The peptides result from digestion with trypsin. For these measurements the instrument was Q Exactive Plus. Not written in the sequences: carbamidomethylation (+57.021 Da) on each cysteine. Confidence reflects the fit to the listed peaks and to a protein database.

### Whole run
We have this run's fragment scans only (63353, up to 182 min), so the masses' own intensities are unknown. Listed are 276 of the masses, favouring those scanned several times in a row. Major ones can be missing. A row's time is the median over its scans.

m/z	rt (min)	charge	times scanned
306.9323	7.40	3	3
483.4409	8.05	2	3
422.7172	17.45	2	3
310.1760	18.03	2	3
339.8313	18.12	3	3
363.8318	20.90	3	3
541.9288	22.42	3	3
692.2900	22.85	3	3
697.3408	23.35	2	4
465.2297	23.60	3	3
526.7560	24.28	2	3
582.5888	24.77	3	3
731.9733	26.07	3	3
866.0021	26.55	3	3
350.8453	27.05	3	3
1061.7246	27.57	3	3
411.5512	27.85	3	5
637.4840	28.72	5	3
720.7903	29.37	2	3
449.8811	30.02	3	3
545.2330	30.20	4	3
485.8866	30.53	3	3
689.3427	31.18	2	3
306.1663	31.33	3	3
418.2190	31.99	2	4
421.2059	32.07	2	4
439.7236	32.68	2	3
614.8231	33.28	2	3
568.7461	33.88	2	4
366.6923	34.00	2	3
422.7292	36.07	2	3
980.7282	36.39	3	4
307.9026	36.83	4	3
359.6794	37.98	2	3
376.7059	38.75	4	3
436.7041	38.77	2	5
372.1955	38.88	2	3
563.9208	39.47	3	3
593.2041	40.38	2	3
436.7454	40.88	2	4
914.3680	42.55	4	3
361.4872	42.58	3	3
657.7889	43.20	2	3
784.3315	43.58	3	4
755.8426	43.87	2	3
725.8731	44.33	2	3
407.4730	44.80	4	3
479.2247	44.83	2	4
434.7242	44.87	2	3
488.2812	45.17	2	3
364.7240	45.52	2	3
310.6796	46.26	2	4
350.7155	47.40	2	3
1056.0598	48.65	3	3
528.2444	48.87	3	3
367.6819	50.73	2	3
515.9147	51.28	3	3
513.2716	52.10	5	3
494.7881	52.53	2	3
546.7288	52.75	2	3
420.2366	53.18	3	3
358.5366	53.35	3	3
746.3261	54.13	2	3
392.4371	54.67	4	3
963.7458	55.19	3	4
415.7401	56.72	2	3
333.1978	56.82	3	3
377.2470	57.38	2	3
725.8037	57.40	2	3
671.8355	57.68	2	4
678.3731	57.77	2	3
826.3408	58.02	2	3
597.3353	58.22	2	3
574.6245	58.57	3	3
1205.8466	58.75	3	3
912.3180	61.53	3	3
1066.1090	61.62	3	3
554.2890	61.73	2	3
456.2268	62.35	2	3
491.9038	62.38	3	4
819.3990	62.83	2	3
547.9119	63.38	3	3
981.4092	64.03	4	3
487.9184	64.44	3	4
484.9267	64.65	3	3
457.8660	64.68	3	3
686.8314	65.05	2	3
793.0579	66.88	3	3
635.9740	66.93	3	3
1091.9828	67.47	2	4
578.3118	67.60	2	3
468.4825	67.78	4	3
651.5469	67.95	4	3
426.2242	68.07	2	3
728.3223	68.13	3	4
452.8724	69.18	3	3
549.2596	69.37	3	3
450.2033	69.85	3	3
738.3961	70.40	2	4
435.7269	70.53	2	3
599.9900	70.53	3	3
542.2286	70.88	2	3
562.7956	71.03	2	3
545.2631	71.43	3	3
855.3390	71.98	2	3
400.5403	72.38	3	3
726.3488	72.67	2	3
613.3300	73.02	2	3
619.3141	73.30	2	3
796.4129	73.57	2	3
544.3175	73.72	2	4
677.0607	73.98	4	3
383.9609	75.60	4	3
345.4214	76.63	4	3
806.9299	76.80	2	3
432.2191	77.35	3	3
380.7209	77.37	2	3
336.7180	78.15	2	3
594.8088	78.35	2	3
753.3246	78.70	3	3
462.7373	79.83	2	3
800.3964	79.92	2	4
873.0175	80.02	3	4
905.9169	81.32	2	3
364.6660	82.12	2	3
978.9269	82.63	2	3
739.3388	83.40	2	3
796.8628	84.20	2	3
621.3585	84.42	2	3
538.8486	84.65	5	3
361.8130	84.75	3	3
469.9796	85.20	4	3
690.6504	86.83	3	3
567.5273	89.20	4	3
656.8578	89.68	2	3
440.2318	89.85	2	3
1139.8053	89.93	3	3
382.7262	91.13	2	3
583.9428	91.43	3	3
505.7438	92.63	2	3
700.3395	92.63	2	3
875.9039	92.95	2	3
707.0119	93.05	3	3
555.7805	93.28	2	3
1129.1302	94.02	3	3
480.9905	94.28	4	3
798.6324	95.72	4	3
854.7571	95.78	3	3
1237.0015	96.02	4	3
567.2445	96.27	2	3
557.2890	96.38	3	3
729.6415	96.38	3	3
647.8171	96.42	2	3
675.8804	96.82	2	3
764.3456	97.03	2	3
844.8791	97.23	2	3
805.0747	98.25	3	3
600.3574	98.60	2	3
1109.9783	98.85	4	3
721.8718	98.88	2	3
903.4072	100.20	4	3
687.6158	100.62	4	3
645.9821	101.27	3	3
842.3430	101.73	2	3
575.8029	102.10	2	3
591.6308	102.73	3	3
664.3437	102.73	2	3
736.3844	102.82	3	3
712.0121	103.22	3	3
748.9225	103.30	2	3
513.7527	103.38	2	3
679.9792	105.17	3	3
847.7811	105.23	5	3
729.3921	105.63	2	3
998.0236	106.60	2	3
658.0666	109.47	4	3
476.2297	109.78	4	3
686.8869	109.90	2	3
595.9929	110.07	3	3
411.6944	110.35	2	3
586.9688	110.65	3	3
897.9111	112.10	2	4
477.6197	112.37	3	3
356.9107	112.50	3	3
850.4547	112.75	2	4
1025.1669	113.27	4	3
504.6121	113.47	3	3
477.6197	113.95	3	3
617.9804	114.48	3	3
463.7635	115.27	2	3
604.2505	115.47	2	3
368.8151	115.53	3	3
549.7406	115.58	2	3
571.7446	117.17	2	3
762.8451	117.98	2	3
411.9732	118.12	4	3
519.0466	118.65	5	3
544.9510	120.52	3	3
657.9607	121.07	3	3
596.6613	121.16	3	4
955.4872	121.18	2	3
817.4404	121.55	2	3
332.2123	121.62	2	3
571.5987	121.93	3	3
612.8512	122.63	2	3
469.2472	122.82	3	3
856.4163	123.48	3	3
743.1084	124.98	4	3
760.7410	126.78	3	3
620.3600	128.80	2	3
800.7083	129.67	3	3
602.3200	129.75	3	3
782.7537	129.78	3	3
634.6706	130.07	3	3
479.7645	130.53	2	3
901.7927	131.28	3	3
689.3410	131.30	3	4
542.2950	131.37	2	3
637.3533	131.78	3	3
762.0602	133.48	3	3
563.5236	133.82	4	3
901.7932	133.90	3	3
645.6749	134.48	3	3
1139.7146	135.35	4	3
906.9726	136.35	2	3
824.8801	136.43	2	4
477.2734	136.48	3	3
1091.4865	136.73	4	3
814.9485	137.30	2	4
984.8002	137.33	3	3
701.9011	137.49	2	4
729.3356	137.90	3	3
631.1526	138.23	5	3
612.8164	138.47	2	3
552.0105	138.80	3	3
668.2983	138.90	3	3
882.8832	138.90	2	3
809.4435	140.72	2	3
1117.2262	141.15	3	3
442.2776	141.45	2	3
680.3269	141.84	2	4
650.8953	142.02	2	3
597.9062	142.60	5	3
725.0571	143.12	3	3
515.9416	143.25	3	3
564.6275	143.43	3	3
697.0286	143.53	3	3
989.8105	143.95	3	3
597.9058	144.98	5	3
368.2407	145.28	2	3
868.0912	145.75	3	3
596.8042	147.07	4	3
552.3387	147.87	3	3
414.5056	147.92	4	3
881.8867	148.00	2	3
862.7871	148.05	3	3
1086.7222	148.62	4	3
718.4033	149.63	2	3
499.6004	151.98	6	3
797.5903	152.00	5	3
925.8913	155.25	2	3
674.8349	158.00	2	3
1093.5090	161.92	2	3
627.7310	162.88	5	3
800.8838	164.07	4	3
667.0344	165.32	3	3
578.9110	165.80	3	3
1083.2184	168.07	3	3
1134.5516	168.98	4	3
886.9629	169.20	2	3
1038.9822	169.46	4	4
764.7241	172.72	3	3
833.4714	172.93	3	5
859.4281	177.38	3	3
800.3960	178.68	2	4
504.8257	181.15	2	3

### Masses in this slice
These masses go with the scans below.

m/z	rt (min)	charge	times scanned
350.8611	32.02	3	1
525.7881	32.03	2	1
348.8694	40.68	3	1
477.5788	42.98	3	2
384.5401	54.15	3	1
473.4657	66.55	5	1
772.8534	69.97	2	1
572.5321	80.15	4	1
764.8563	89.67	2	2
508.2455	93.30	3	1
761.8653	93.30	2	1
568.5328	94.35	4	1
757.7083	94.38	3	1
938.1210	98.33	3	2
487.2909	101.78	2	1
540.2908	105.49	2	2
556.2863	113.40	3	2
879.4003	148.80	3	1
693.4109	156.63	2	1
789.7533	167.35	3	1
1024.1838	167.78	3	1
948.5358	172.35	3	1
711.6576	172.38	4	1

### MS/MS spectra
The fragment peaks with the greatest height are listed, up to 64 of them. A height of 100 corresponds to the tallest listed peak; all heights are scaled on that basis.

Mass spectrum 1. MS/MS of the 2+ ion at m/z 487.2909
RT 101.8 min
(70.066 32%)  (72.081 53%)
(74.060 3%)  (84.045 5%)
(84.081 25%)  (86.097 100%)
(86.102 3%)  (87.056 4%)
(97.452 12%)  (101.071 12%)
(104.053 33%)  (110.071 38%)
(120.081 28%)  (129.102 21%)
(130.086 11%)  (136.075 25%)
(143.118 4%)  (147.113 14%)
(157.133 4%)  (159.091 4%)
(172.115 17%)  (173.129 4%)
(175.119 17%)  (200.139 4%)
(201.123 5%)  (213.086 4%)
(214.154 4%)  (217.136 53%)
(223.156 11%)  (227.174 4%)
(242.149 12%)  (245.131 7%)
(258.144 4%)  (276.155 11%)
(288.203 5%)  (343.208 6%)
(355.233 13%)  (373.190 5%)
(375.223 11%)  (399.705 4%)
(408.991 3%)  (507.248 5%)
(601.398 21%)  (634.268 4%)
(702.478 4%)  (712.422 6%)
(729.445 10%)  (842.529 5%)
What it could be:
1. MLQLLVEK - 99%
Assignments:
(70.066 32%)[?]  (72.081 53%)[Imm-V]
(74.060 3%)[?]  (84.045 5%)[Imm-E-H2O]
(84.081 25%)[Imm-K-NH3]  (86.097 100%)[Imm-L/I]
(86.102 3%)[?]  (87.056 4%)[?]
(97.452 12%)[?]  (101.071 12%)[Imm-Q]
(104.053 33%)[Imm-M]  (110.071 38%)[?]
(120.081 28%)[?]  (129.102 21%)[y1-H2O]
(130.086 11%)[y1-NH3]  (136.075 25%)[?]
(143.118 4%)[?]  (147.113 14%)[y1]
(157.133 4%)[?]  (159.091 4%)[?]
(172.115 17%)[?]  (173.129 4%)[?]
(175.119 17%)[?]  (200.139 4%)[?]
(201.123 5%)[?]  (213.086 4%)[?]
(214.154 4%)[int(LQ-CO)]  (217.136 53%)[a2]
(223.156 11%)[?]  (227.174 4%)[int(LL)]
(242.149 12%)[int(LQ)]  (245.131 7%)[b2]
(258.144 4%)[y2-H2O]  (276.155 11%)[y2]
(288.203 5%)[?]  (343.208 6%)[?]
(355.233 13%)[int(LQL)]  (373.190 5%)[b3]
(375.223 11%)[y3]  (399.705 4%)[?]
(408.991 3%)[?]  (507.248 5%)[?]
(601.398 21%)[y5]  (634.268 4%)[?]
(702.478 4%)[?]  (712.422 6%)[y6-NH3]
(729.445 10%)[y6]  (842.529 5%)[y7]

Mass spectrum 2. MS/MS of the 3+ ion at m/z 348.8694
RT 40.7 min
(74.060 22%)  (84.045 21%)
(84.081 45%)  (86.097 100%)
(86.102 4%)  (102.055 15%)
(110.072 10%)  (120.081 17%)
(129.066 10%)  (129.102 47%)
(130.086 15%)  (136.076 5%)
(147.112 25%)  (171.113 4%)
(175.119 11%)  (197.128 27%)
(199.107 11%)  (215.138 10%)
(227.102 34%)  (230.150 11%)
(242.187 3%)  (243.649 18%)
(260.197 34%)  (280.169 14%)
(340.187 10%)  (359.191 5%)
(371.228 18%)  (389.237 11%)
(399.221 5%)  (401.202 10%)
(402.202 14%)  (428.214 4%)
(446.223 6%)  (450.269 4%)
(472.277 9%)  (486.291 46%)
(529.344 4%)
What it could be:
1. TKELSPELK - 99%
Assignments:
(74.060 22%)[y1++]  (84.045 21%)[Imm-E-H2O]
(84.081 45%)[Imm-K-NH3]  (86.097 100%)[Imm-L/I]
(86.102 4%)[?]  (102.055 15%)[Imm-E]
(110.072 10%)[?]  (120.081 17%)[?]
(129.066 10%)[?]  (129.102 47%)[y1-H2O]
(130.086 15%)[y1-NH3]  (136.076 5%)[?]
(147.112 25%)[y1]  (171.113 4%)[?]
(175.119 11%)[?]  (197.128 27%)[?]
(199.107 11%)[int(PE-CO)]  (215.138 10%)[?]
(227.102 34%)[int(PE)]  (230.150 11%)[b2]
(242.187 3%)[y2-H2O]  (243.649 18%)[y4++]
(260.197 34%)[y2]  (280.169 14%)[?]
(340.187 10%)[int(PEL)]  (359.191 5%)[b3]
(371.228 18%)[y3-H2O]  (389.237 11%)[y3]
(399.221 5%)[y7-H2O++]  (401.202 10%)[?]
(402.202 14%)[?]  (428.214 4%)[?]
(446.223 6%)[?]  (450.269 4%)[?]
(472.277 9%)[b4]  (486.291 46%)[y4]
(529.344 4%)[?]

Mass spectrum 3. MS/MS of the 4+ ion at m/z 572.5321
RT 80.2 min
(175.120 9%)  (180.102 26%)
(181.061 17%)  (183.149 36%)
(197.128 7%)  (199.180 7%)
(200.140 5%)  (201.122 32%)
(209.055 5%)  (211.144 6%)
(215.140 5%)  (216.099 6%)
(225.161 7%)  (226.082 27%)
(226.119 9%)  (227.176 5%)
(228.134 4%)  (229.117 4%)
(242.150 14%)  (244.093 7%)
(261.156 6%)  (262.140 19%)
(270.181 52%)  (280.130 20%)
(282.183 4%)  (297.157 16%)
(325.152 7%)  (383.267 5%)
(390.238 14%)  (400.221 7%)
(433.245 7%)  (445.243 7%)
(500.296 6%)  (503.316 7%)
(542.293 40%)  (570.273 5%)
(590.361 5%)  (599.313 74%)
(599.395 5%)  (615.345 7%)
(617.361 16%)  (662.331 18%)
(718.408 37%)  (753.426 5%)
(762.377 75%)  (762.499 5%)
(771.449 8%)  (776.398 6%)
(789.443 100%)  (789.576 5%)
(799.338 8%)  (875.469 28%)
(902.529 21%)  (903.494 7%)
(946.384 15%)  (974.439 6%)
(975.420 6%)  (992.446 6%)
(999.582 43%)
What it could be:
1. ENVDNLHTSMM[+15.9949]PLATNLKDK - 45%
2. ENVDNLHTSM[+15.9949]MPLATNLKDK - 45%
These differ only in where the modification sits.
Assignments for the first candidate:
(175.120 9%)[?]  (180.102 26%)[?]
(181.061 17%)[?]  (183.149 36%)[?]
(197.128 7%)[?]  (199.180 7%)[?]
(200.140 5%)[?]  (201.122 32%)[?]
(209.055 5%)[?]  (211.144 6%)[?]
(215.140 5%)[?]  (216.099 6%)[a2]
(225.161 7%)[?]  (226.082 27%)[b2-H2O]
(226.119 9%)[?]  (227.176 5%)[?]
(228.134 4%)[?]  (229.117 4%)[?]
(242.150 14%)[?]  (244.093 7%)[b2]
(261.156 6%)[?]  (262.140 19%)[y2]
(270.181 52%)[?]  (280.130 20%)[?]
(282.183 4%)[int(PLA)]  (297.157 16%)[?]
(325.152 7%)[b3-H2O]  (383.267 5%)[?]
(390.238 14%)[y3]  (400.221 7%)[int(LATN)]
(433.245 7%)[?]  (445.243 7%)[?]
(500.296 6%)[y9++]  (503.316 7%)[y4]
(542.293 40%)[?]  (570.273 5%)[?]
(590.361 5%)[?]  (599.313 74%)[?]
(599.395 5%)[?]  (615.345 7%)[?]
(617.361 16%)[y5]  (662.331 18%)[?]
(718.408 37%)[y6]  (753.426 5%)[?]
(762.377 75%)[?]  (762.499 5%)[?]
(771.449 8%)[?]  (776.398 6%)[?]
(789.443 100%)[y7]  (789.576 5%)[?]
(799.338 8%)[?]  (875.469 28%)[?]
(902.529 21%)[y8]  (903.494 7%)[?]
(946.384 15%)[?]  (974.439 6%)[?]
(975.420 6%)[?]  (992.446 6%)[b9-H2O]
(999.582 43%)[y9]

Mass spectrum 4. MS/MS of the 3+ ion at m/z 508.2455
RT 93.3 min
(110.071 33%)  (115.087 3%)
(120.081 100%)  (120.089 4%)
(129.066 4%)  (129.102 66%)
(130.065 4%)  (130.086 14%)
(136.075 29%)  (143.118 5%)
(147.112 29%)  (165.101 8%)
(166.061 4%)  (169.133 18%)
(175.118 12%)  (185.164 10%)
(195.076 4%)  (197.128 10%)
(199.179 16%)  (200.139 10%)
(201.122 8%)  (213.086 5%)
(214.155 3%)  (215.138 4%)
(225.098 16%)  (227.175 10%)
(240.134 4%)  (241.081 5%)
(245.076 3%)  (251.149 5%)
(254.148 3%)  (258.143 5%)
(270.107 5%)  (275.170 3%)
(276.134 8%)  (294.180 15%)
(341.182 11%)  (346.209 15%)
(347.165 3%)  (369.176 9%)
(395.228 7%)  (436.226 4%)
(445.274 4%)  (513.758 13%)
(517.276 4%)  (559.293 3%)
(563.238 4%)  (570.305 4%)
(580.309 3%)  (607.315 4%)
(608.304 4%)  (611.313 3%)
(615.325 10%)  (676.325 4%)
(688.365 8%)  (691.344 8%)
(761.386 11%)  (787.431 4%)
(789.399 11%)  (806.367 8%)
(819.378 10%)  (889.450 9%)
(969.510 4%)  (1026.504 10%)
What it could be:
1. QIFQEADDMVAQK - 99%
Assignments:
(110.071 33%)[?]  (115.087 3%)[?]
(120.081 100%)[Imm-F]  (120.089 4%)[?]
(129.066 4%)[?]  (129.102 66%)[y1-H2O]
(130.065 4%)[?]  (130.086 14%)[y1-NH3]
(136.075 29%)[?]  (143.118 5%)[?]
(147.112 29%)[y1]  (165.101 8%)[?]
(166.061 4%)[?]  (169.133 18%)[?]
(175.118 12%)[?]  (185.164 10%)[?]
(195.076 4%)[?]  (197.128 10%)[?]
(199.179 16%)[?]  (200.139 10%)[?]
(201.122 8%)[?]  (213.086 5%)[?]
(214.155 3%)[a2]  (215.138 4%)[?]
(225.098 16%)[?]  (227.175 10%)[?]
(240.134 4%)[?]  (241.081 5%)[?]
(245.076 3%)[?]  (251.149 5%)[?]
(254.148 3%)[?]  (258.143 5%)[y2-NH3]
(270.107 5%)[?]  (275.170 3%)[y2]
(276.134 8%)[?]  (294.180 15%)[?]
(341.182 11%)[?]  (346.209 15%)[y3]
(347.165 3%)[?]  (369.176 9%)[?]
(395.228 7%)[?]  (436.226 4%)[?]
(445.274 4%)[y4]  (513.758 13%)[?]
(517.276 4%)[b4]  (559.293 3%)[y5-NH3]
(563.238 4%)[?]  (570.305 4%)[?]
(580.309 3%)[?]  (607.315 4%)[?]
(608.304 4%)[?]  (611.313 3%)[?]
(615.325 10%)[?]  (676.325 4%)[?]
(688.365 8%)[?]  (691.344 8%)[y6]
(761.386 11%)[?]  (787.431 4%)[?]
(789.399 11%)[?]  (806.367 8%)[y7]
(819.378 10%)[?]  (889.450 9%)[?]
(969.510 4%)[?]  (1026.504 10%)[?]

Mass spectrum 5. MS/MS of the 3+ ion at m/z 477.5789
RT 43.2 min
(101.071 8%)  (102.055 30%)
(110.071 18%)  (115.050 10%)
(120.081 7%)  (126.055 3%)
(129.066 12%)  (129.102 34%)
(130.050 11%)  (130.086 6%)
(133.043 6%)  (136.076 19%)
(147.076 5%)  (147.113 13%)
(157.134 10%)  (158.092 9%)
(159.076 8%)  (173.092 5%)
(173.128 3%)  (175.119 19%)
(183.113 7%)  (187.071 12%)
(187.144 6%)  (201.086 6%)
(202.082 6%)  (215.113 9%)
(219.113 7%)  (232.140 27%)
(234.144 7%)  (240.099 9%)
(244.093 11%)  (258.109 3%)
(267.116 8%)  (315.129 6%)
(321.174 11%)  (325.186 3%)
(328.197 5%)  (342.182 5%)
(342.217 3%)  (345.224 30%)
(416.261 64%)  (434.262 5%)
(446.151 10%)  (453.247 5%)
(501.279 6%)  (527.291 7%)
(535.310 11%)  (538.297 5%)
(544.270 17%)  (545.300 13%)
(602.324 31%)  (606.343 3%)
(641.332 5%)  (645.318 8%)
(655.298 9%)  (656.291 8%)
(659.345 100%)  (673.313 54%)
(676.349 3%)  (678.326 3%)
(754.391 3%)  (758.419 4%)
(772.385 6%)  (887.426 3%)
What it could be:
1. KVNSDEVGGEALGR - 99%
Assignments:
(101.071 8%)[?]  (102.055 30%)[Imm-E]
(110.071 18%)[?]  (115.050 10%)[int(GG)]
(120.081 7%)[?]  (126.055 3%)[?]
(129.066 12%)[?]  (129.102 34%)[?]
(130.050 11%)[?]  (130.086 6%)[?]
(133.043 6%)[?]  (136.076 19%)[?]
(147.076 5%)[?]  (147.113 13%)[?]
(157.134 10%)[?]  (158.092 9%)[y1-NH3]
(159.076 8%)[int(GE-CO)]  (173.092 5%)[int(EA-CO)]
(173.128 3%)[?]  (175.119 19%)[y1]
(183.113 7%)[?]  (187.071 12%)[int(GE)]
(187.144 6%)[?]  (201.086 6%)[int(EA)]
(202.082 6%)[int(NS)]  (215.113 9%)[y2-NH3]
(219.113 7%)[?]  (232.140 27%)[y2]
(234.144 7%)[?]  (240.099 9%)[int(GEA-H2O)]
(244.093 11%)[int(GGE)]  (258.109 3%)[int(GEA)]
(267.116 8%)[?]  (315.129 6%)[int(GGEA)]
(321.174 11%)[y7-H2O++]  (325.186 3%)[b3-NH3]
(328.197 5%)[y3-NH3]  (342.182 5%)[?]
(342.217 3%)[b3]  (345.224 30%)[y3]
(416.261 64%)[y4]  (434.262 5%)[?]
(446.151 10%)[int(NSDE)]  (453.247 5%)[?]
(501.279 6%)[?]  (527.291 7%)[y5-H2O]
(535.310 11%)[?]  (538.297 5%)[?]
(544.270 17%)[b5]  (545.300 13%)[y5]
(602.324 31%)[y6]  (606.343 3%)[?]
(641.332 5%)[y7-H2O]  (645.318 8%)[a6]
(655.298 9%)[b6-H2O]  (656.291 8%)[b6-NH3]
(659.345 100%)[y7]  (673.313 54%)[b6]
(676.349 3%)[?]  (678.326 3%)[?]
(754.391 3%)[?]  (758.419 4%)[y8]
(772.385 6%)[b7]  (887.426 3%)[?]

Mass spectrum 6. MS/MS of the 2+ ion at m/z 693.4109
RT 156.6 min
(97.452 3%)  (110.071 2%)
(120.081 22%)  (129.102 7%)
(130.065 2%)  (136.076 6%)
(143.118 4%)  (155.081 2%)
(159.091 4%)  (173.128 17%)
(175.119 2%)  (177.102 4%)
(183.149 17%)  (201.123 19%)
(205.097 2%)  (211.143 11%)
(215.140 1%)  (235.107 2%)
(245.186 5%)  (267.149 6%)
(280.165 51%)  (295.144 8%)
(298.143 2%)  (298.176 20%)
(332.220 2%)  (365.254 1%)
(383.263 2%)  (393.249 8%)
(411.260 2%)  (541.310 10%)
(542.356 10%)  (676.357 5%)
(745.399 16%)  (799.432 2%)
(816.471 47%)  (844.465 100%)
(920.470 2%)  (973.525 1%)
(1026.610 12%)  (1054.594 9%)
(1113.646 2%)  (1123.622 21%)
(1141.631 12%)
What it could be:
1. RVIGDFGVPISIL - 85%
2. anything else - 15%
Assignments:
(97.452 3%)[?]  (110.071 2%)[?]
(120.081 22%)[Imm-F]  (129.102 7%)[?]
(130.065 2%)[?]  (136.076 6%)[?]
(143.118 4%)[?]  (155.081 2%)[?]
(159.091 4%)[?]  (173.128 17%)[int(IS-CO)]
(175.119 2%)[?]  (177.102 4%)[int(FG-CO)]
(183.149 17%)[int(PI-CO)]  (201.123 19%)[int(IS)]
(205.097 2%)[int(FG)]  (211.143 11%)[int(PI)]
(215.140 1%)[?]  (235.107 2%)[?]
(245.186 5%)[y2]  (267.149 6%)[?]
(280.165 51%)[int(PIS-H2O)]  (295.144 8%)[?]
(298.143 2%)[?]  (298.176 20%)[int(PIS)]
(332.220 2%)[y3]  (365.254 1%)[?]
(383.263 2%)[?]  (393.249 8%)[?]
(411.260 2%)[int(PISI)]  (541.310 10%)[b5]
(542.356 10%)[y5]  (676.357 5%)[?]
(745.399 16%)[b7]  (799.432 2%)[?]
(816.471 47%)[a8]  (844.465 100%)[b8]
(920.470 2%)[?]  (973.525 1%)[?]
(1026.610 12%)[a10]  (1054.594 9%)[b10]
(1113.646 2%)[a11]  (1123.622 21%)[b11-H2O]
(1141.631 12%)[b11]

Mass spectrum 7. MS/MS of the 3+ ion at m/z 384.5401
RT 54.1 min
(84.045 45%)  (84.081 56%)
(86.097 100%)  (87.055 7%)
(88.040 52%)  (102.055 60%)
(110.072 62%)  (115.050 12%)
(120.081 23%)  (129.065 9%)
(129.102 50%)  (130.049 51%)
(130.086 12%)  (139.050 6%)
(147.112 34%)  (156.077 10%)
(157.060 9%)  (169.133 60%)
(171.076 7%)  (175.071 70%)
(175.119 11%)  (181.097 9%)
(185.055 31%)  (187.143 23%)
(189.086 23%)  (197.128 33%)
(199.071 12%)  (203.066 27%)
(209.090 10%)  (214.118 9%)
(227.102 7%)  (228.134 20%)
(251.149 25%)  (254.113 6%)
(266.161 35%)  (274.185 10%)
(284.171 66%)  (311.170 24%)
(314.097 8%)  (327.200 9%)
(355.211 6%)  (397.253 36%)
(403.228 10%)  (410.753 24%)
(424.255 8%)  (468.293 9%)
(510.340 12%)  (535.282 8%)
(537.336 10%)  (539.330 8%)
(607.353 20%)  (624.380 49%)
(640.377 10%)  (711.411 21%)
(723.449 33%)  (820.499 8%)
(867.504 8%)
What it could be:
1. DSEPVNIIHK - 99%
Assignments:
(84.045 45%)[Imm-E-H2O]  (84.081 56%)[Imm-K-NH3]
(86.097 100%)[Imm-L/I]  (87.055 7%)[Imm-N]
(88.040 52%)[a1]  (102.055 60%)[Imm-E]
(110.072 62%)[Imm-H]  (115.050 12%)[?]
(120.081 23%)[?]  (129.065 9%)[?]
(129.102 50%)[y1-H2O]  (130.049 51%)[?]
(130.086 12%)[y1-NH3]  (139.050 6%)[?]
(147.112 34%)[y1]  (156.077 10%)[?]
(157.060 9%)[?]  (169.133 60%)[int(PV-CO)]
(171.076 7%)[?]  (175.071 70%)[a2]
(175.119 11%)[?]  (181.097 9%)[?]
(185.055 31%)[b2-H2O]  (187.143 23%)[?]
(189.086 23%)[?]  (197.128 33%)[int(PV)]
(199.071 12%)[?]  (203.066 27%)[b2]
(209.090 10%)[int(EP-H2O)]  (214.118 9%)[int(VN)]
(227.102 7%)[int(EP)]  (228.134 20%)[int(NI)]
(251.149 25%)[int(IH)]  (254.113 6%)[?]
(266.161 35%)[y2-H2O]  (274.185 10%)[?]
(284.171 66%)[y2]  (311.170 24%)[int(PVN)]
(314.097 8%)[b3-H2O]  (327.200 9%)[int(VNI)]
(355.211 6%)[?]  (397.253 36%)[y3]
(403.228 10%)[?]  (410.753 24%)[y7++]
(424.255 8%)[int(PVNI)]  (468.293 9%)[?]
(510.340 12%)[y4]  (535.282 8%)[?]
(537.336 10%)[int(PVNII)]  (539.330 8%)[?]
(607.353 20%)[y5-NH3]  (624.380 49%)[y5]
(640.377 10%)[?]  (711.411 21%)[?]
(723.449 33%)[y6]  (820.499 8%)[y7]
(867.504 8%)[?]

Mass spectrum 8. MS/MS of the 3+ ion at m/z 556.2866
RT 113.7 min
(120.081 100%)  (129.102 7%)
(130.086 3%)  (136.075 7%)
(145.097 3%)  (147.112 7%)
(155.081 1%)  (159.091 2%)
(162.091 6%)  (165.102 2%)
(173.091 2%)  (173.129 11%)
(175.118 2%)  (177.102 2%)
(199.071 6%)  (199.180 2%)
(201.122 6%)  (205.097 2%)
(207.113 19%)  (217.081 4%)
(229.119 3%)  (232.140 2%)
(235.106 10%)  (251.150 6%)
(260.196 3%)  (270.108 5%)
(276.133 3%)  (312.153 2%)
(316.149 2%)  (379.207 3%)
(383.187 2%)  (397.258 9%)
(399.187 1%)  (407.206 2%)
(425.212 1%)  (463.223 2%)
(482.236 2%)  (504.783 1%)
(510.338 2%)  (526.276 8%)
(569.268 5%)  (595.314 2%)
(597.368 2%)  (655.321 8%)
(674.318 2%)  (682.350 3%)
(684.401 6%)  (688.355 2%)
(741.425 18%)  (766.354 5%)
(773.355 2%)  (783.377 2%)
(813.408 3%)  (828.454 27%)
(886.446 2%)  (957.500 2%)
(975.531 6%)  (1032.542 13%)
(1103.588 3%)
What it could be:
1. FSIDTAGFSGSSLHIK - 99%
Assignments:
(120.081 100%)[Imm-F]  (129.102 7%)[y1-H2O]
(130.086 3%)[y1-NH3]  (136.075 7%)[?]
(145.097 3%)[int(TA-CO)]  (147.112 7%)[y1]
(155.081 1%)[int(TA-H2O)]  (159.091 2%)[?]
(162.091 6%)[?]  (165.102 2%)[?]
(173.091 2%)[int(TA)]  (173.129 11%)[int(SI-CO)]
(175.118 2%)[?]  (177.102 2%)[int(GF-CO)]
(199.071 6%)[int(DT-H2O)]  (199.180 2%)[?]
(201.122 6%)[int(SI)]  (205.097 2%)[int(GF)]
(207.113 19%)[a2]  (217.081 4%)[int(DT)]
(229.119 3%)[int(ID)]  (232.140 2%)[?]
(235.106 10%)[b2]  (251.150 6%)[int(LH)]
(260.196 3%)[y2]  (270.108 5%)[?]
(276.133 3%)[int(AGF)]  (312.153 2%)[?]
(316.149 2%)[int(SID)]  (379.207 3%)[?]
(383.187 2%)[?]  (397.258 9%)[y3]
(399.187 1%)[?]  (407.206 2%)[?]
(425.212 1%)[int(SSLH)]  (463.223 2%)[b4]
(482.236 2%)[?]  (504.783 1%)[?]
(510.338 2%)[y4]  (526.276 8%)[?]
(569.268 5%)[?]  (595.314 2%)[?]
(597.368 2%)[y5]  (655.321 8%)[?]
(674.318 2%)[b7-H2O]  (682.350 3%)[?]
(684.401 6%)[y6]  (688.355 2%)[?]
(741.425 18%)[y7]  (766.354 5%)[?]
(773.355 2%)[?]  (783.377 2%)[?]
(813.408 3%)[?]  (828.454 27%)[y8]
(886.446 2%)[?]  (957.500 2%)[y9-H2O]
(975.531 6%)[y9]  (1032.542 13%)[y10]
(1103.588 3%)[y11]

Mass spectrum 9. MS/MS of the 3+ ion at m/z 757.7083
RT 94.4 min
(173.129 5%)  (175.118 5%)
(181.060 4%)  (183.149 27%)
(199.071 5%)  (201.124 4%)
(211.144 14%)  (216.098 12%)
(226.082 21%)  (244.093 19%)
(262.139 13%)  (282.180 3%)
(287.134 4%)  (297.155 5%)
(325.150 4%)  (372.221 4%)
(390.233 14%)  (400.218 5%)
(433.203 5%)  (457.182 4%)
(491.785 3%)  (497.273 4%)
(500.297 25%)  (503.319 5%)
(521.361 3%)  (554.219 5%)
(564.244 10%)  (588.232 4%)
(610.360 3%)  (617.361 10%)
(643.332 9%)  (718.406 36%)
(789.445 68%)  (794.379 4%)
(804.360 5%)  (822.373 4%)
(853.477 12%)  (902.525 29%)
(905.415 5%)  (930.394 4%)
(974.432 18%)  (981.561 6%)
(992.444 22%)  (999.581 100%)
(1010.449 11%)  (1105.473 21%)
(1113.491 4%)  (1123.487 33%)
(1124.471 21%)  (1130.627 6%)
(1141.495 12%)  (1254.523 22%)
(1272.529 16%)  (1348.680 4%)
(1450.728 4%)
What it could be:
1. ENVDNLHTSMMPLATNLKDK - 99%
Assignments:
(173.129 5%)[?]  (175.118 5%)[?]
(181.060 4%)[?]  (183.149 27%)[int(PL-CO)]
(199.071 5%)[?]  (201.124 4%)[?]
(211.144 14%)[int(PL)]  (216.098 12%)[a2]
(226.082 21%)[b2-H2O]  (244.093 19%)[b2]
(262.139 13%)[y2]  (282.180 3%)[int(PLA)]
(287.134 4%)[int(ATN)]  (297.155 5%)[?]
(325.150 4%)[b3-H2O]  (372.221 4%)[y3-H2O]
(390.233 14%)[y3]  (400.218 5%)[int(LATN)]
(433.203 5%)[?]  (457.182 4%)[?]
(491.785 3%)[y9-NH3++]  (497.273 4%)[int(PLATN)]
(500.297 25%)[y9++]  (503.319 5%)[y4]
(521.361 3%)[?]  (554.219 5%)[b5-H2O]
(564.244 10%)[?]  (588.232 4%)[?]
(610.360 3%)[?]  (617.361 10%)[y5]
(643.332 9%)[?]  (718.406 36%)[y6]
(789.445 68%)[y7]  (794.379 4%)[a7]
(804.360 5%)[b7-H2O]  (822.373 4%)[b7]
(853.477 12%)[?]  (902.525 29%)[y8]
(905.415 5%)[b8-H2O]  (930.394 4%)[?]
(974.432 18%)[?]  (981.561 6%)[y9-H2O]
(992.444 22%)[b9-H2O]  (999.581 100%)[y9]
(1010.449 11%)[b9]  (1105.473 21%)[?]
(1113.491 4%)[a10]  (1123.487 33%)[b10-H2O]
(1124.471 21%)[b10-NH3]  (1130.627 6%)[y10]
(1141.495 12%)[b10]  (1254.523 22%)[b11-H2O]
(1272.529 16%)[b11]  (1348.680 4%)[y12]
(1450.728 4%)[?]

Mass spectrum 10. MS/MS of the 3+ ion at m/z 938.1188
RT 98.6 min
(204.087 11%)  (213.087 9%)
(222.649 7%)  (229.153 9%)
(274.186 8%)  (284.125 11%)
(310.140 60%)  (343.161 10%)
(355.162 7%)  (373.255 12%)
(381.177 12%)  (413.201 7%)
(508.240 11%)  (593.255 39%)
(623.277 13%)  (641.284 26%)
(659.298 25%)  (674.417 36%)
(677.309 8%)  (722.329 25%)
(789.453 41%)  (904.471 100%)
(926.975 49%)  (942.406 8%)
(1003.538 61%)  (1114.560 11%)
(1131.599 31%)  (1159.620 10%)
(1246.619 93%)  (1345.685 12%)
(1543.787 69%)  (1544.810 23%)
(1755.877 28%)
What it could be:
1. STSQTTAPDAPPDPTVDQVDDTSIVVR - 99%
Assignments:
(204.087 11%)[?]  (213.087 9%)[int(PD)]
(222.649 7%)[?]  (229.153 9%)[?]
(274.186 8%)[y2]  (284.125 11%)[int(APD)]
(310.140 60%)[int(PPD)]  (343.161 10%)[int(VDQ)]
(355.162 7%)[int(APDA)]  (373.255 12%)[y3]
(381.177 12%)[int(PDAP)]  (413.201 7%)[int(DPTV)]
(508.240 11%)[int(PPDPT)]  (593.255 39%)[int(PDAPPD)]
(623.277 13%)[?]  (641.284 26%)[?]
(659.298 25%)[b7-H2O]  (674.417 36%)[y6]
(677.309 8%)[b7]  (722.329 25%)[?]
(789.453 41%)[y7]  (904.471 100%)[y8]
(926.975 49%)[y17++]  (942.406 8%)[b10-H2O]
(1003.538 61%)[y9]  (1114.560 11%)[y10-NH3]
(1131.599 31%)[y10]  (1159.620 10%)[?]
(1246.619 93%)[y11]  (1345.685 12%)[y12]
(1543.787 69%)[y14]  (1544.810 23%)[?]
(1755.877 28%)[y16]

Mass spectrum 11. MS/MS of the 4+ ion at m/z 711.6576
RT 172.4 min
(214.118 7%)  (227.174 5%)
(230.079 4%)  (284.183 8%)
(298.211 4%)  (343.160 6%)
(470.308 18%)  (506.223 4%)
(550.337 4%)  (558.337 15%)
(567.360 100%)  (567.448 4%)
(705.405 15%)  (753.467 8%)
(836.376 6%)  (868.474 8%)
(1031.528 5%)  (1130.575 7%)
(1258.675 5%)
What it could be:
1. NVEATSYALLALLLLKDFDSVPPVVR - 90%
Assignments:
(214.118 7%)[b2]  (227.174 5%)[int(LL)]
(230.079 4%)[?]  (284.183 8%)[y5++]
(298.211 4%)[int(ALL)]  (343.160 6%)[b3]
(470.308 18%)[y4]  (506.223 4%)[int(KDFD)]
(550.337 4%)[y5-NH3]  (558.337 15%)[?]
(567.360 100%)[y5]  (567.448 4%)[?]
(705.405 15%)[?]  (753.467 8%)[?]
(836.376 6%)[b8]  (868.474 8%)[?]
(1031.528 5%)[?]  (1130.575 7%)[y10]
(1258.675 5%)[y11]

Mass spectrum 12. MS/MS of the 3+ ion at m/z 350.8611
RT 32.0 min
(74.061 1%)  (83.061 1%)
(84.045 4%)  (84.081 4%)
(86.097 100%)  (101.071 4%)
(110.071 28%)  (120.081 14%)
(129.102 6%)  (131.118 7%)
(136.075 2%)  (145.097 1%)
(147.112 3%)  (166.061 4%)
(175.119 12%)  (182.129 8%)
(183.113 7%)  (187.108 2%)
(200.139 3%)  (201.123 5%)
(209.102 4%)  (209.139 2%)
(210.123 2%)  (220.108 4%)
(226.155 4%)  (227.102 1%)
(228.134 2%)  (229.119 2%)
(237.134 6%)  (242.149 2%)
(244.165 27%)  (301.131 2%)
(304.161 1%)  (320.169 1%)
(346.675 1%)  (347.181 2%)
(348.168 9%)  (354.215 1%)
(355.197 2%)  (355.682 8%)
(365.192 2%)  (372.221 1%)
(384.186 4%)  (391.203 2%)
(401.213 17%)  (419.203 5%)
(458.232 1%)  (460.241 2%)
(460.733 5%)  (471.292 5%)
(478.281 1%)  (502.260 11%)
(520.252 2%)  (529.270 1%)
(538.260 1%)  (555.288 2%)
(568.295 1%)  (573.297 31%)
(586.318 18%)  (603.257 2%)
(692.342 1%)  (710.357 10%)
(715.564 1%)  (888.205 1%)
What it could be:
1. LQVHATPER - 99%
Assignments:
(74.061 1%)[Imm-T]  (83.061 1%)[?]
(84.045 4%)[Imm-E-H2O]  (84.081 4%)[?]
(86.097 100%)[Imm-L/I]  (101.071 4%)[Imm-Q]
(110.071 28%)[Imm-H]  (120.081 14%)[?]
(129.102 6%)[?]  (131.118 7%)[?]
(136.075 2%)[?]  (145.097 1%)[?]
(147.112 3%)[?]  (166.061 4%)[?]
(175.119 12%)[y1]  (182.129 8%)[?]
(183.113 7%)[?]  (187.108 2%)[?]
(200.139 3%)[int(QV-CO)]  (201.123 5%)[?]
(209.102 4%)[int(HA)]  (209.139 2%)[int(VH-CO)]
(210.123 2%)[?]  (220.108 4%)[?]
(226.155 4%)[?]  (227.102 1%)[int(PE)]
(228.134 2%)[int(QV)]  (229.119 2%)[?]
(237.134 6%)[int(VH)]  (242.149 2%)[b2]
(244.165 27%)[?]  (301.131 2%)[?]
(304.161 1%)[y2]  (320.169 1%)[?]
(346.675 1%)[y6-H2O++]  (347.181 2%)[?]
(348.168 9%)[?]  (354.215 1%)[?]
(355.197 2%)[?]  (355.682 8%)[y6++]
(365.192 2%)[int(QVH)]  (372.221 1%)[?]
(384.186 4%)[y3-NH3]  (391.203 2%)[?]
(401.213 17%)[y3]  (419.203 5%)[?]
(458.232 1%)[?]  (460.241 2%)[y8-H2O++]
(460.733 5%)[y8-NH3++]  (471.292 5%)[?]
(478.281 1%)[b4]  (502.260 11%)[y4]
(520.252 2%)[?]  (529.270 1%)[?]
(538.260 1%)[?]  (555.288 2%)[y5-H2O]
(568.295 1%)[?]  (573.297 31%)[y5]
(586.318 18%)[?]  (603.257 2%)[?]
(692.342 1%)[y6-H2O]  (710.357 10%)[y6]
(715.564 1%)[?]  (888.205 1%)[?]

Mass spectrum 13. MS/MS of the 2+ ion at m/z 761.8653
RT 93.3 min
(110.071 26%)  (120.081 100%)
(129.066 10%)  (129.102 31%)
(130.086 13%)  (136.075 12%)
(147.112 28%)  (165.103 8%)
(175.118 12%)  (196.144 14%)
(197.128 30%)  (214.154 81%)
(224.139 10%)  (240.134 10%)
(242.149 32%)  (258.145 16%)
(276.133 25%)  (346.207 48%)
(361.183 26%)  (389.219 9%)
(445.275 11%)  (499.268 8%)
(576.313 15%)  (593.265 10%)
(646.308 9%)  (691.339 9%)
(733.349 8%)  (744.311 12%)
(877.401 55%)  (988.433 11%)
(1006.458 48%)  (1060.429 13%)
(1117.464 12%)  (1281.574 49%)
Same neutral mass as scan 4, at another charge and at about the same time. Recurring here: scan 4's y1, y3, y4 and y6.
What it could be:
1. QIFQEADDMVAQK - 99%
Assignments:
(110.071 26%)[?]  (120.081 100%)[Imm-F]
(129.066 10%)[?]  (129.102 31%)[y1-H2O]
(130.086 13%)[y1-NH3]  (136.075 12%)[?]
(147.112 28%)[y1]  (165.103 8%)[?]
(175.118 12%)[?]  (196.144 14%)[?]
(197.128 30%)[?]  (214.154 81%)[a2]
(224.139 10%)[b2-H2O]  (240.134 10%)[?]
(242.149 32%)[b2]  (258.145 16%)[y2-NH3]
(276.133 25%)[int(FQ)]  (346.207 48%)[y3]
(361.183 26%)[?]  (389.219 9%)[b3]
(445.275 11%)[y4]  (499.268 8%)[b4-H2O]
(576.313 15%)[y5]  (593.265 10%)[?]
(646.308 9%)[b5]  (691.339 9%)[y6]
(733.349 8%)[?]  (744.311 12%)[?]
(877.401 55%)[y8]  (988.433 11%)[y9-H2O]
(1006.458 48%)[y9]  (1060.429 13%)[b9-H2O]
(1117.464 12%)[y10-NH3]  (1281.574 49%)[y11]

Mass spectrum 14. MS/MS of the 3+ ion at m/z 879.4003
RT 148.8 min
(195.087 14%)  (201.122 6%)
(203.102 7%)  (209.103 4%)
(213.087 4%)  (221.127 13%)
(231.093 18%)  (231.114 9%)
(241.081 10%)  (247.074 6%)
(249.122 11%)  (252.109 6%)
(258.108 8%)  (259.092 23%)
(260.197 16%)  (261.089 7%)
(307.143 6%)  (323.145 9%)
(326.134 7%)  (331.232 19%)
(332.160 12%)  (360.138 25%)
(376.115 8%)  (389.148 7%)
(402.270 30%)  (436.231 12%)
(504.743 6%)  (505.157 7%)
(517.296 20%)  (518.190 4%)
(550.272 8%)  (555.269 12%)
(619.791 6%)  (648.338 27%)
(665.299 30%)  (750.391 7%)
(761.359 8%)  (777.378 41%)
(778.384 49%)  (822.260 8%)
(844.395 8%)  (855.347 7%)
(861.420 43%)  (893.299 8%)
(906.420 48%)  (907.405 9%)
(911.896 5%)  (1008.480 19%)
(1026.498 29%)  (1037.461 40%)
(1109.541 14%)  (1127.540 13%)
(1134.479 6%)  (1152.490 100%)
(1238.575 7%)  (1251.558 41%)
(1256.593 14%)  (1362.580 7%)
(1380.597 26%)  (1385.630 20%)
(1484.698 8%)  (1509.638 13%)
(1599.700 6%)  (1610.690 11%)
What it could be:
1. GHGALNDLTFTEEVDMEEMDAALK - 99%
Assignments:
(195.087 14%)[b2]  (201.122 6%)[?]
(203.102 7%)[?]  (209.103 4%)[?]
(213.087 4%)[?]  (221.127 13%)[int(TF-CO)]
(231.093 18%)[?]  (231.114 9%)[int(TF-H2O)]
(241.081 10%)[int(EE-H2O)]  (247.074 6%)[int(DM)]
(249.122 11%)[int(TF)]  (252.109 6%)[b3]
(258.108 8%)[int(DAA)]  (259.092 23%)[int(EE)]
(260.197 16%)[y2]  (261.089 7%)[int(ME)]
(307.143 6%)[?]  (323.145 9%)[b4]
(326.134 7%)[?]  (331.232 19%)[y3]
(332.160 12%)[?]  (360.138 25%)[int(TEE)]
(376.115 8%)[int(DME)]  (389.148 7%)[int(MDAA)]
(402.270 30%)[y4]  (436.231 12%)[b5]
(504.743 6%)[b10-H2O++]  (505.157 7%)[int(DMEE)]
(517.296 20%)[y5]  (518.190 4%)[?]
(550.272 8%)[b6]  (555.269 12%)[b11-H2O++]
(619.791 6%)[b12-H2O++]  (648.338 27%)[y6]
(665.299 30%)[b7]  (750.391 7%)[a8]
(761.359 8%)[b8-NH3]  (777.378 41%)[y7]
(778.384 49%)[b8]  (822.260 8%)[?]
(844.395 8%)[?]  (855.347 7%)[?]
(861.420 43%)[b9-H2O]  (893.299 8%)[?]
(906.420 48%)[y8]  (907.405 9%)[?]
(911.896 5%)[?]  (1008.480 19%)[b10-H2O]
(1026.498 29%)[b10]  (1037.461 40%)[y9]
(1109.541 14%)[b11-H2O]  (1127.540 13%)[b11]
(1134.479 6%)[y10-H2O]  (1152.490 100%)[y10]
(1238.575 7%)[b12-H2O]  (1251.558 41%)[y11]
(1256.593 14%)[b12]  (1362.580 7%)[y12-H2O]
(1380.597 26%)[y12]  (1385.630 20%)[b13]
(1484.698 8%)[b14]  (1509.638 13%)[y13]
(1599.700 6%)[?]  (1610.690 11%)[y14]

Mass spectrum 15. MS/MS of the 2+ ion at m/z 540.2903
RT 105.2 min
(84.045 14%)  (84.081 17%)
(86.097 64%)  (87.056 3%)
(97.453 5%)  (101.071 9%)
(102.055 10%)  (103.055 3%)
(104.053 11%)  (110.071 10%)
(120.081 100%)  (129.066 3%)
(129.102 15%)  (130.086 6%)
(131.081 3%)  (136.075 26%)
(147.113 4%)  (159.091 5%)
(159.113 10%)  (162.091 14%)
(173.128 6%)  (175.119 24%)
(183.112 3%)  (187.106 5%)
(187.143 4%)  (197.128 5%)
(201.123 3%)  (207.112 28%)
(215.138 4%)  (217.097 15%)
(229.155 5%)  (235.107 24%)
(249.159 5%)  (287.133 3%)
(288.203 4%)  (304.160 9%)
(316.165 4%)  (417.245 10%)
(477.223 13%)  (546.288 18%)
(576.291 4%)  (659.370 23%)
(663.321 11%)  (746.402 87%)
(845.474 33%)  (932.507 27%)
What it could be:
1. FSVSIELER - 99%
Assignments:
(84.045 14%)[Imm-E-H2O]  (84.081 17%)[?]
(86.097 64%)[Imm-L/I]  (87.056 3%)[?]
(97.453 5%)[?]  (101.071 9%)[?]
(102.055 10%)[Imm-E]  (103.055 3%)[?]
(104.053 11%)[?]  (110.071 10%)[?]
(120.081 100%)[Imm-F]  (129.066 3%)[?]
(129.102 15%)[?]  (130.086 6%)[?]
(131.081 3%)[?]  (136.075 26%)[?]
(147.113 4%)[?]  (159.091 5%)[?]
(159.113 10%)[int(SV-CO)]  (162.091 14%)[?]
(173.128 6%)[int(SI-CO)]  (175.119 24%)[y1]
(183.112 3%)[int(SI-H2O)]  (187.106 5%)[int(SV)]
(187.143 4%)[?]  (197.128 5%)[?]
(201.123 3%)[int(SI)]  (207.112 28%)[a2]
(215.138 4%)[?]  (217.097 15%)[b2-H2O]
(229.155 5%)[?]  (235.107 24%)[b2]
(249.159 5%)[?]  (287.133 3%)[y2-NH3]
(288.203 4%)[?]  (304.160 9%)[y2]
(316.165 4%)[b3-H2O]  (417.245 10%)[y3]
(477.223 13%)[?]  (546.288 18%)[y4]
(576.291 4%)[?]  (659.370 23%)[y5]
(663.321 11%)[?]  (746.402 87%)[y6]
(845.474 33%)[y7]  (932.507 27%)[y8]

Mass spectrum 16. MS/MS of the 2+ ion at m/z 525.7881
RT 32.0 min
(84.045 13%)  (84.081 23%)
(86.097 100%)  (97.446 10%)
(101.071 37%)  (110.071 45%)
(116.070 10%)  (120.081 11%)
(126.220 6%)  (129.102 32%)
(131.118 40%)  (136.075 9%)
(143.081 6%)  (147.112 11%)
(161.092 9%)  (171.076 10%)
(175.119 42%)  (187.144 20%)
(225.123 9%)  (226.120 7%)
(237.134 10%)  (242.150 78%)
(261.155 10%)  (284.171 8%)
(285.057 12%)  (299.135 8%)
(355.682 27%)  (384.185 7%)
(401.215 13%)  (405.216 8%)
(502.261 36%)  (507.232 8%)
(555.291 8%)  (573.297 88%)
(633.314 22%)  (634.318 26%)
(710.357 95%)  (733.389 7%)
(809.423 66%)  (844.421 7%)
The same neutral mass as scan 12, in a different charge state and at about the same time. Shared peaks include that scan's b2, y1, y3, y4, y5, y6 and y6++.
What it could be:
1. LQVHATPER - 99%
Assignments:
(84.045 13%)[Imm-E-H2O]  (84.081 23%)[?]
(86.097 100%)[Imm-L/I]  (97.446 10%)[?]
(101.071 37%)[Imm-Q]  (110.071 45%)[Imm-H]
(116.070 10%)[?]  (120.081 11%)[?]
(126.220 6%)[?]  (129.102 32%)[?]
(131.118 40%)[?]  (136.075 9%)[?]
(143.081 6%)[?]  (147.112 11%)[?]
(161.092 9%)[?]  (171.076 10%)[?]
(175.119 42%)[y1]  (187.144 20%)[?]
(225.123 9%)[b2-NH3]  (226.120 7%)[?]
(237.134 10%)[int(VH)]  (242.150 78%)[b2]
(261.155 10%)[?]  (284.171 8%)[?]
(285.057 12%)[?]  (299.135 8%)[?]
(355.682 27%)[y6++]  (384.185 7%)[y3-NH3]
(401.215 13%)[y3]  (405.216 8%)[y7++]
(502.261 36%)[y4]  (507.232 8%)[?]
(555.291 8%)[y5-H2O]  (573.297 88%)[y5]
(633.314 22%)[?]  (634.318 26%)[?]
(710.357 95%)[y6]  (733.389 7%)[?]
(809.423 66%)[y7]  (844.421 7%)[?]

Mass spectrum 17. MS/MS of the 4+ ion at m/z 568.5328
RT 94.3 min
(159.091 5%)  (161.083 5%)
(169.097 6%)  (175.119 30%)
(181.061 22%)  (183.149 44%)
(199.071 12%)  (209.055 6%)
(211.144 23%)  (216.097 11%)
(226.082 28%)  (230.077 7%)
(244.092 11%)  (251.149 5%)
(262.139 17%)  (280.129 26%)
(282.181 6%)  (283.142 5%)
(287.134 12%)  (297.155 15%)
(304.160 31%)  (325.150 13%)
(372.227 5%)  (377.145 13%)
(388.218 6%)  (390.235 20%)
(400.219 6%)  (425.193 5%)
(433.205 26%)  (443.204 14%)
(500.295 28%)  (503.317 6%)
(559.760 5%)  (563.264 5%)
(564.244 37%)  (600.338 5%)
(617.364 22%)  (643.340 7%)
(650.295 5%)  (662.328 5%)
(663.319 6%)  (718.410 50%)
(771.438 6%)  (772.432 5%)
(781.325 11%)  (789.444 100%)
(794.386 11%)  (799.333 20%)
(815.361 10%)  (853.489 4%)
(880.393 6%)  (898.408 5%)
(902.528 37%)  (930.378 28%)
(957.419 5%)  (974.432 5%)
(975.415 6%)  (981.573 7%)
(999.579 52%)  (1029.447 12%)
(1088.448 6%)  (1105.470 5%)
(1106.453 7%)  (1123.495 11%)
Same neutral mass as scan 9, in a different charge state and at about the same time. The peaks in common include that scan's y3, y4, y5, y6, y7, y8, y9 and y9++.
What it could be:
1. ENVDNLHTSMMPLATNLKDK - 90%
Assignments:
(159.091 5%)[?]  (161.083 5%)[?]
(169.097 6%)[?]  (175.119 30%)[?]
(181.061 22%)[?]  (183.149 44%)[int(PL-CO)]
(199.071 12%)[?]  (209.055 6%)[?]
(211.144 23%)[int(PL)]  (216.097 11%)[a2]
(226.082 28%)[b2-H2O]  (230.077 7%)[int(DN)]
(244.092 11%)[b2]  (251.149 5%)[int(LH)]
(262.139 17%)[y2]  (280.129 26%)[?]
(282.181 6%)[int(PLA)]  (283.142 5%)[?]
(287.134 12%)[int(ATN)]  (297.155 15%)[?]
(304.160 31%)[?]  (325.150 13%)[b3-H2O]
(372.227 5%)[y3-H2O]  (377.145 13%)[?]
(388.218 6%)[?]  (390.235 20%)[y3]
(400.219 6%)[int(LATN)]  (425.193 5%)[?]
(433.205 26%)[?]  (443.204 14%)[?]
(500.295 28%)[y9++]  (503.317 6%)[y4]
(559.760 5%)[?]  (563.264 5%)[?]
(564.244 37%)[?]  (600.338 5%)[y5-NH3]
(617.364 22%)[y5]  (643.340 7%)[?]
(650.295 5%)[?]  (662.328 5%)[?]
(663.319 6%)[?]  (718.410 50%)[y6]
(771.438 6%)[y7-H2O]  (772.432 5%)[?]
(781.325 11%)[?]  (789.444 100%)[y7]
(794.386 11%)[?]  (799.333 20%)[?]
(815.361 10%)[?]  (853.489 4%)[?]
(880.393 6%)[?]  (898.408 5%)[?]
(902.528 37%)[y8]  (930.378 28%)[?]
(957.419 5%)[?]  (974.432 5%)[?]
(975.415 6%)[?]  (981.573 7%)[y9-H2O]
(999.579 52%)[y9]  (1029.447 12%)[?]
(1088.448 6%)[?]  (1105.470 5%)[?]
(1106.453 7%)[?]  (1123.495 11%)[?]

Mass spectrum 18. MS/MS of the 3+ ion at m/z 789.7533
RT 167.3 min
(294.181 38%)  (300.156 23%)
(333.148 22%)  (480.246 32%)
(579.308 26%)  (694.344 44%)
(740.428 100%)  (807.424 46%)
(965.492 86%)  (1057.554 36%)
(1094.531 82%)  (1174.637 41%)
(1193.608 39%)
What it could be:
1. KIEGVNVFTSVVESALDVADFK - 90%
Assignments:
(294.181 38%)[y2]  (300.156 23%)[int(IEG)]
(333.148 22%)[?]  (480.246 32%)[y4]
(579.308 26%)[y5]  (694.344 44%)[y6]
(740.428 100%)[b7]  (807.424 46%)[y7]
(965.492 86%)[y9]  (1057.554 36%)[b10-H2O]
(1094.531 82%)[y10]  (1174.637 41%)[b11]
(1193.608 39%)[y11]

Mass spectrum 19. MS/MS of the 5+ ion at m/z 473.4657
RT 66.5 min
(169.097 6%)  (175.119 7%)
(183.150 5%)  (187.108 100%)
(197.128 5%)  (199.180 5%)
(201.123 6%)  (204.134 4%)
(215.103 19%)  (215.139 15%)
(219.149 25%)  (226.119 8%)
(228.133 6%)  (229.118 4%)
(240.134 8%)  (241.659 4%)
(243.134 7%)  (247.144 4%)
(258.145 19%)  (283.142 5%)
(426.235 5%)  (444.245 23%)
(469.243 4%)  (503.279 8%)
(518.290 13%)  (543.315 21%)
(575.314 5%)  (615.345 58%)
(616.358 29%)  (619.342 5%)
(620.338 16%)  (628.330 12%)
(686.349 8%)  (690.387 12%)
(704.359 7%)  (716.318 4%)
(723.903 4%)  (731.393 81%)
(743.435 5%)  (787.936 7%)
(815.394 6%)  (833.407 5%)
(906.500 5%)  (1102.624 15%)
What it could be:
1. KESVVFVQTDKPVYKPGQSVK - 99%
Assignments:
(169.097 6%)[?]  (175.119 7%)[?]
(183.150 5%)[?]  (187.108 100%)[?]
(197.128 5%)[?]  (199.180 5%)[?]
(201.123 6%)[?]  (204.134 4%)[?]
(215.103 19%)[?]  (215.139 15%)[?]
(219.149 25%)[?]  (226.119 8%)[?]
(228.133 6%)[?]  (229.118 4%)[?]
(240.134 8%)[b2-H2O]  (241.659 4%)[?]
(243.134 7%)[?]  (247.144 4%)[?]
(258.145 19%)[b2]  (283.142 5%)[int(PGQ)]
(426.235 5%)[b4-H2O]  (444.245 23%)[b4]
(469.243 4%)[int(PGQSV)]  (503.279 8%)[?]
(518.290 13%)[y5]  (543.315 21%)[b5]
(575.314 5%)[?]  (615.345 58%)[y6]
(616.358 29%)[?]  (619.342 5%)[?]
(620.338 16%)[?]  (628.330 12%)[?]
(686.349 8%)[?]  (690.387 12%)[b6]
(704.359 7%)[?]  (716.318 4%)[?]
(723.903 4%)[y13++]  (731.393 81%)[?]
(743.435 5%)[y7]  (787.936 7%)[y14++]
(815.394 6%)[?]  (833.407 5%)[?]
(906.500 5%)[y8]  (1102.624 15%)[y10]

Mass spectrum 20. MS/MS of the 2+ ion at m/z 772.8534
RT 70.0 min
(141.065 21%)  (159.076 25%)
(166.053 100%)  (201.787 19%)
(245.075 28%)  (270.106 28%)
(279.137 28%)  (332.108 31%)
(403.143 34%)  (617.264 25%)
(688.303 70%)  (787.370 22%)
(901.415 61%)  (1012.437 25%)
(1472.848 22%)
What it could be:
1. ASEDLQNVAHNSLM[+15.9949] - 99%
Assignments:
(141.065 21%)[b2-H2O]  (159.076 25%)[b2]
(166.053 100%)[y1]  (201.787 19%)[?]
(245.075 28%)[int(ED)]  (270.106 28%)[b3-H2O]
(279.137 28%)[y2]  (332.108 31%)[int(SED)]
(403.143 34%)[b4]  (617.264 25%)[y5]
(688.303 70%)[y6]  (787.370 22%)[y7]
(901.415 61%)[y8]  (1012.437 25%)[y9-NH3]
(1472.848 22%)[?]

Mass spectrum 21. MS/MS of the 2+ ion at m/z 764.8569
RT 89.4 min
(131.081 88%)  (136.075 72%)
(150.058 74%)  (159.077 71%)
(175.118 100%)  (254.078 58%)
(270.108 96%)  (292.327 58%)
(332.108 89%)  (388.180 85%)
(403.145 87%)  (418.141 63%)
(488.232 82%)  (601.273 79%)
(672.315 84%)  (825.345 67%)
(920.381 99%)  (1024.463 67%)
Against scan 20, this peptide measures about 15.99 Da lighter. The peaks in common include scan 20's b2 and b4. Moved by the same mass: that scan's y1 to 150.06, y5 to 601.27, y6 to 672.32.
What it could be:
1. ASEDLQNVAHNSLM - 90%
Assignments:
(131.081 88%)[a2]  (136.075 72%)[?]
(150.058 74%)[y1]  (159.077 71%)[b2]
(175.118 100%)[?]  (254.078 58%)[?]
(270.108 96%)[b3-H2O]  (292.327 58%)[?]
(332.108 89%)[int(SED)]  (388.180 85%)[?]
(403.145 87%)[b4]  (418.141 63%)[?]
(488.232 82%)[?]  (601.273 79%)[y5]
(672.315 84%)[y6]  (825.345 67%)[?]
(920.381 99%)[?]  (1024.463 67%)[?]

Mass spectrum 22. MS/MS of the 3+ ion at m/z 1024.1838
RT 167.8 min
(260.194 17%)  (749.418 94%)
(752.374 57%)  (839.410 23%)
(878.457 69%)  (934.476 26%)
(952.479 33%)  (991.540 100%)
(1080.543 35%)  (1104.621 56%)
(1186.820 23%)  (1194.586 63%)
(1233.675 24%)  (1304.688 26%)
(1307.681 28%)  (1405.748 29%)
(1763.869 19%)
What it could be:
1. LIDHCLSIQNINDETAEIIEGAFDVIK - 99%
Assignments:
(260.194 17%)[y2]  (749.418 94%)[y7]
(752.374 57%)[b6]  (839.410 23%)[b7]
(878.457 69%)[y8]  (934.476 26%)[b8-H2O]
(952.479 33%)[b8]  (991.540 100%)[y9]
(1080.543 35%)[b9]  (1104.621 56%)[y10]
(1186.820 23%)[?]  (1194.586 63%)[b10]
(1233.675 24%)[y11]  (1304.688 26%)[y12]
(1307.681 28%)[b11]  (1405.748 29%)[y13]
(1763.869 19%)[y16]

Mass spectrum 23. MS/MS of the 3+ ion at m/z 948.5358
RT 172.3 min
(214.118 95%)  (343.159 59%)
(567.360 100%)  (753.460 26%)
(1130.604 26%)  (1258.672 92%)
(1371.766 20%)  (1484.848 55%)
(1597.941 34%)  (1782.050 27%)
Same neutral mass as scan 11, at another charge and at about the same time. Recurring here: that scan's b2, b3, y5 and y11.
What it could be:
1. NVEATSYALLALLLLKDFDSVPPVVR - 90%
Assignments:
(214.118 95%)[b2]  (343.159 59%)[b3]
(567.360 100%)[y5]  (753.460 26%)[y7]
(1130.604 26%)[y10]  (1258.672 92%)[y11]
(1371.766 20%)[y12]  (1484.848 55%)[y13]
(1597.941 34%)[y14]  (1782.050 27%)[y16]

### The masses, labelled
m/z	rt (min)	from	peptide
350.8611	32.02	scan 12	LQVHATPER
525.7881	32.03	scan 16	LQVHATPER
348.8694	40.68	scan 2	TKELSPELK
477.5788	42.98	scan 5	KVNSDEVGGEALGR
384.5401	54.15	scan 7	DSEPVNIIHK
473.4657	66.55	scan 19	KESVVFVQTDKPVYKPGQSVK
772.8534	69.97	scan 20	ASEDLQNVAHNSLM[+15.9949]
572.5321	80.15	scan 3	ENVDNLHTSMM[+15.9949]PLATNLKDK (site uncertain)
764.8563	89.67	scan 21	ASEDLQNVAHNSLM
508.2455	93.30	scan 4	QIFQEADDMVAQK
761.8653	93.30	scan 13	QIFQEADDMVAQK
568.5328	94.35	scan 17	ENVDNLHTSMMPLATNLKDK
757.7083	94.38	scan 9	ENVDNLHTSMMPLATNLKDK
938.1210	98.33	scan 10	STSQTTAPDAPPDPTVDQVDDTSIVVR
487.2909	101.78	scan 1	MLQLLVEK
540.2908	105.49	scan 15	FSVSIELER
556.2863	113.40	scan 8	FSIDTAGFSGSSLHIK
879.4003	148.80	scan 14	GHGALNDLTFTEEVDMEEMDAALK
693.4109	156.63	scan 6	RVIGDFGVPISIL
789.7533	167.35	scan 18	KIEGVNVFTSVVESALDVADFK
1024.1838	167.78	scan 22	LIDHCLSIQNINDETAEIIEGAFDVIK
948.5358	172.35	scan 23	NVEATSYALLALLLLKDFDSVPPVVR
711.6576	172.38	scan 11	NVEATSYALLALLLLKDFDSVPPVVR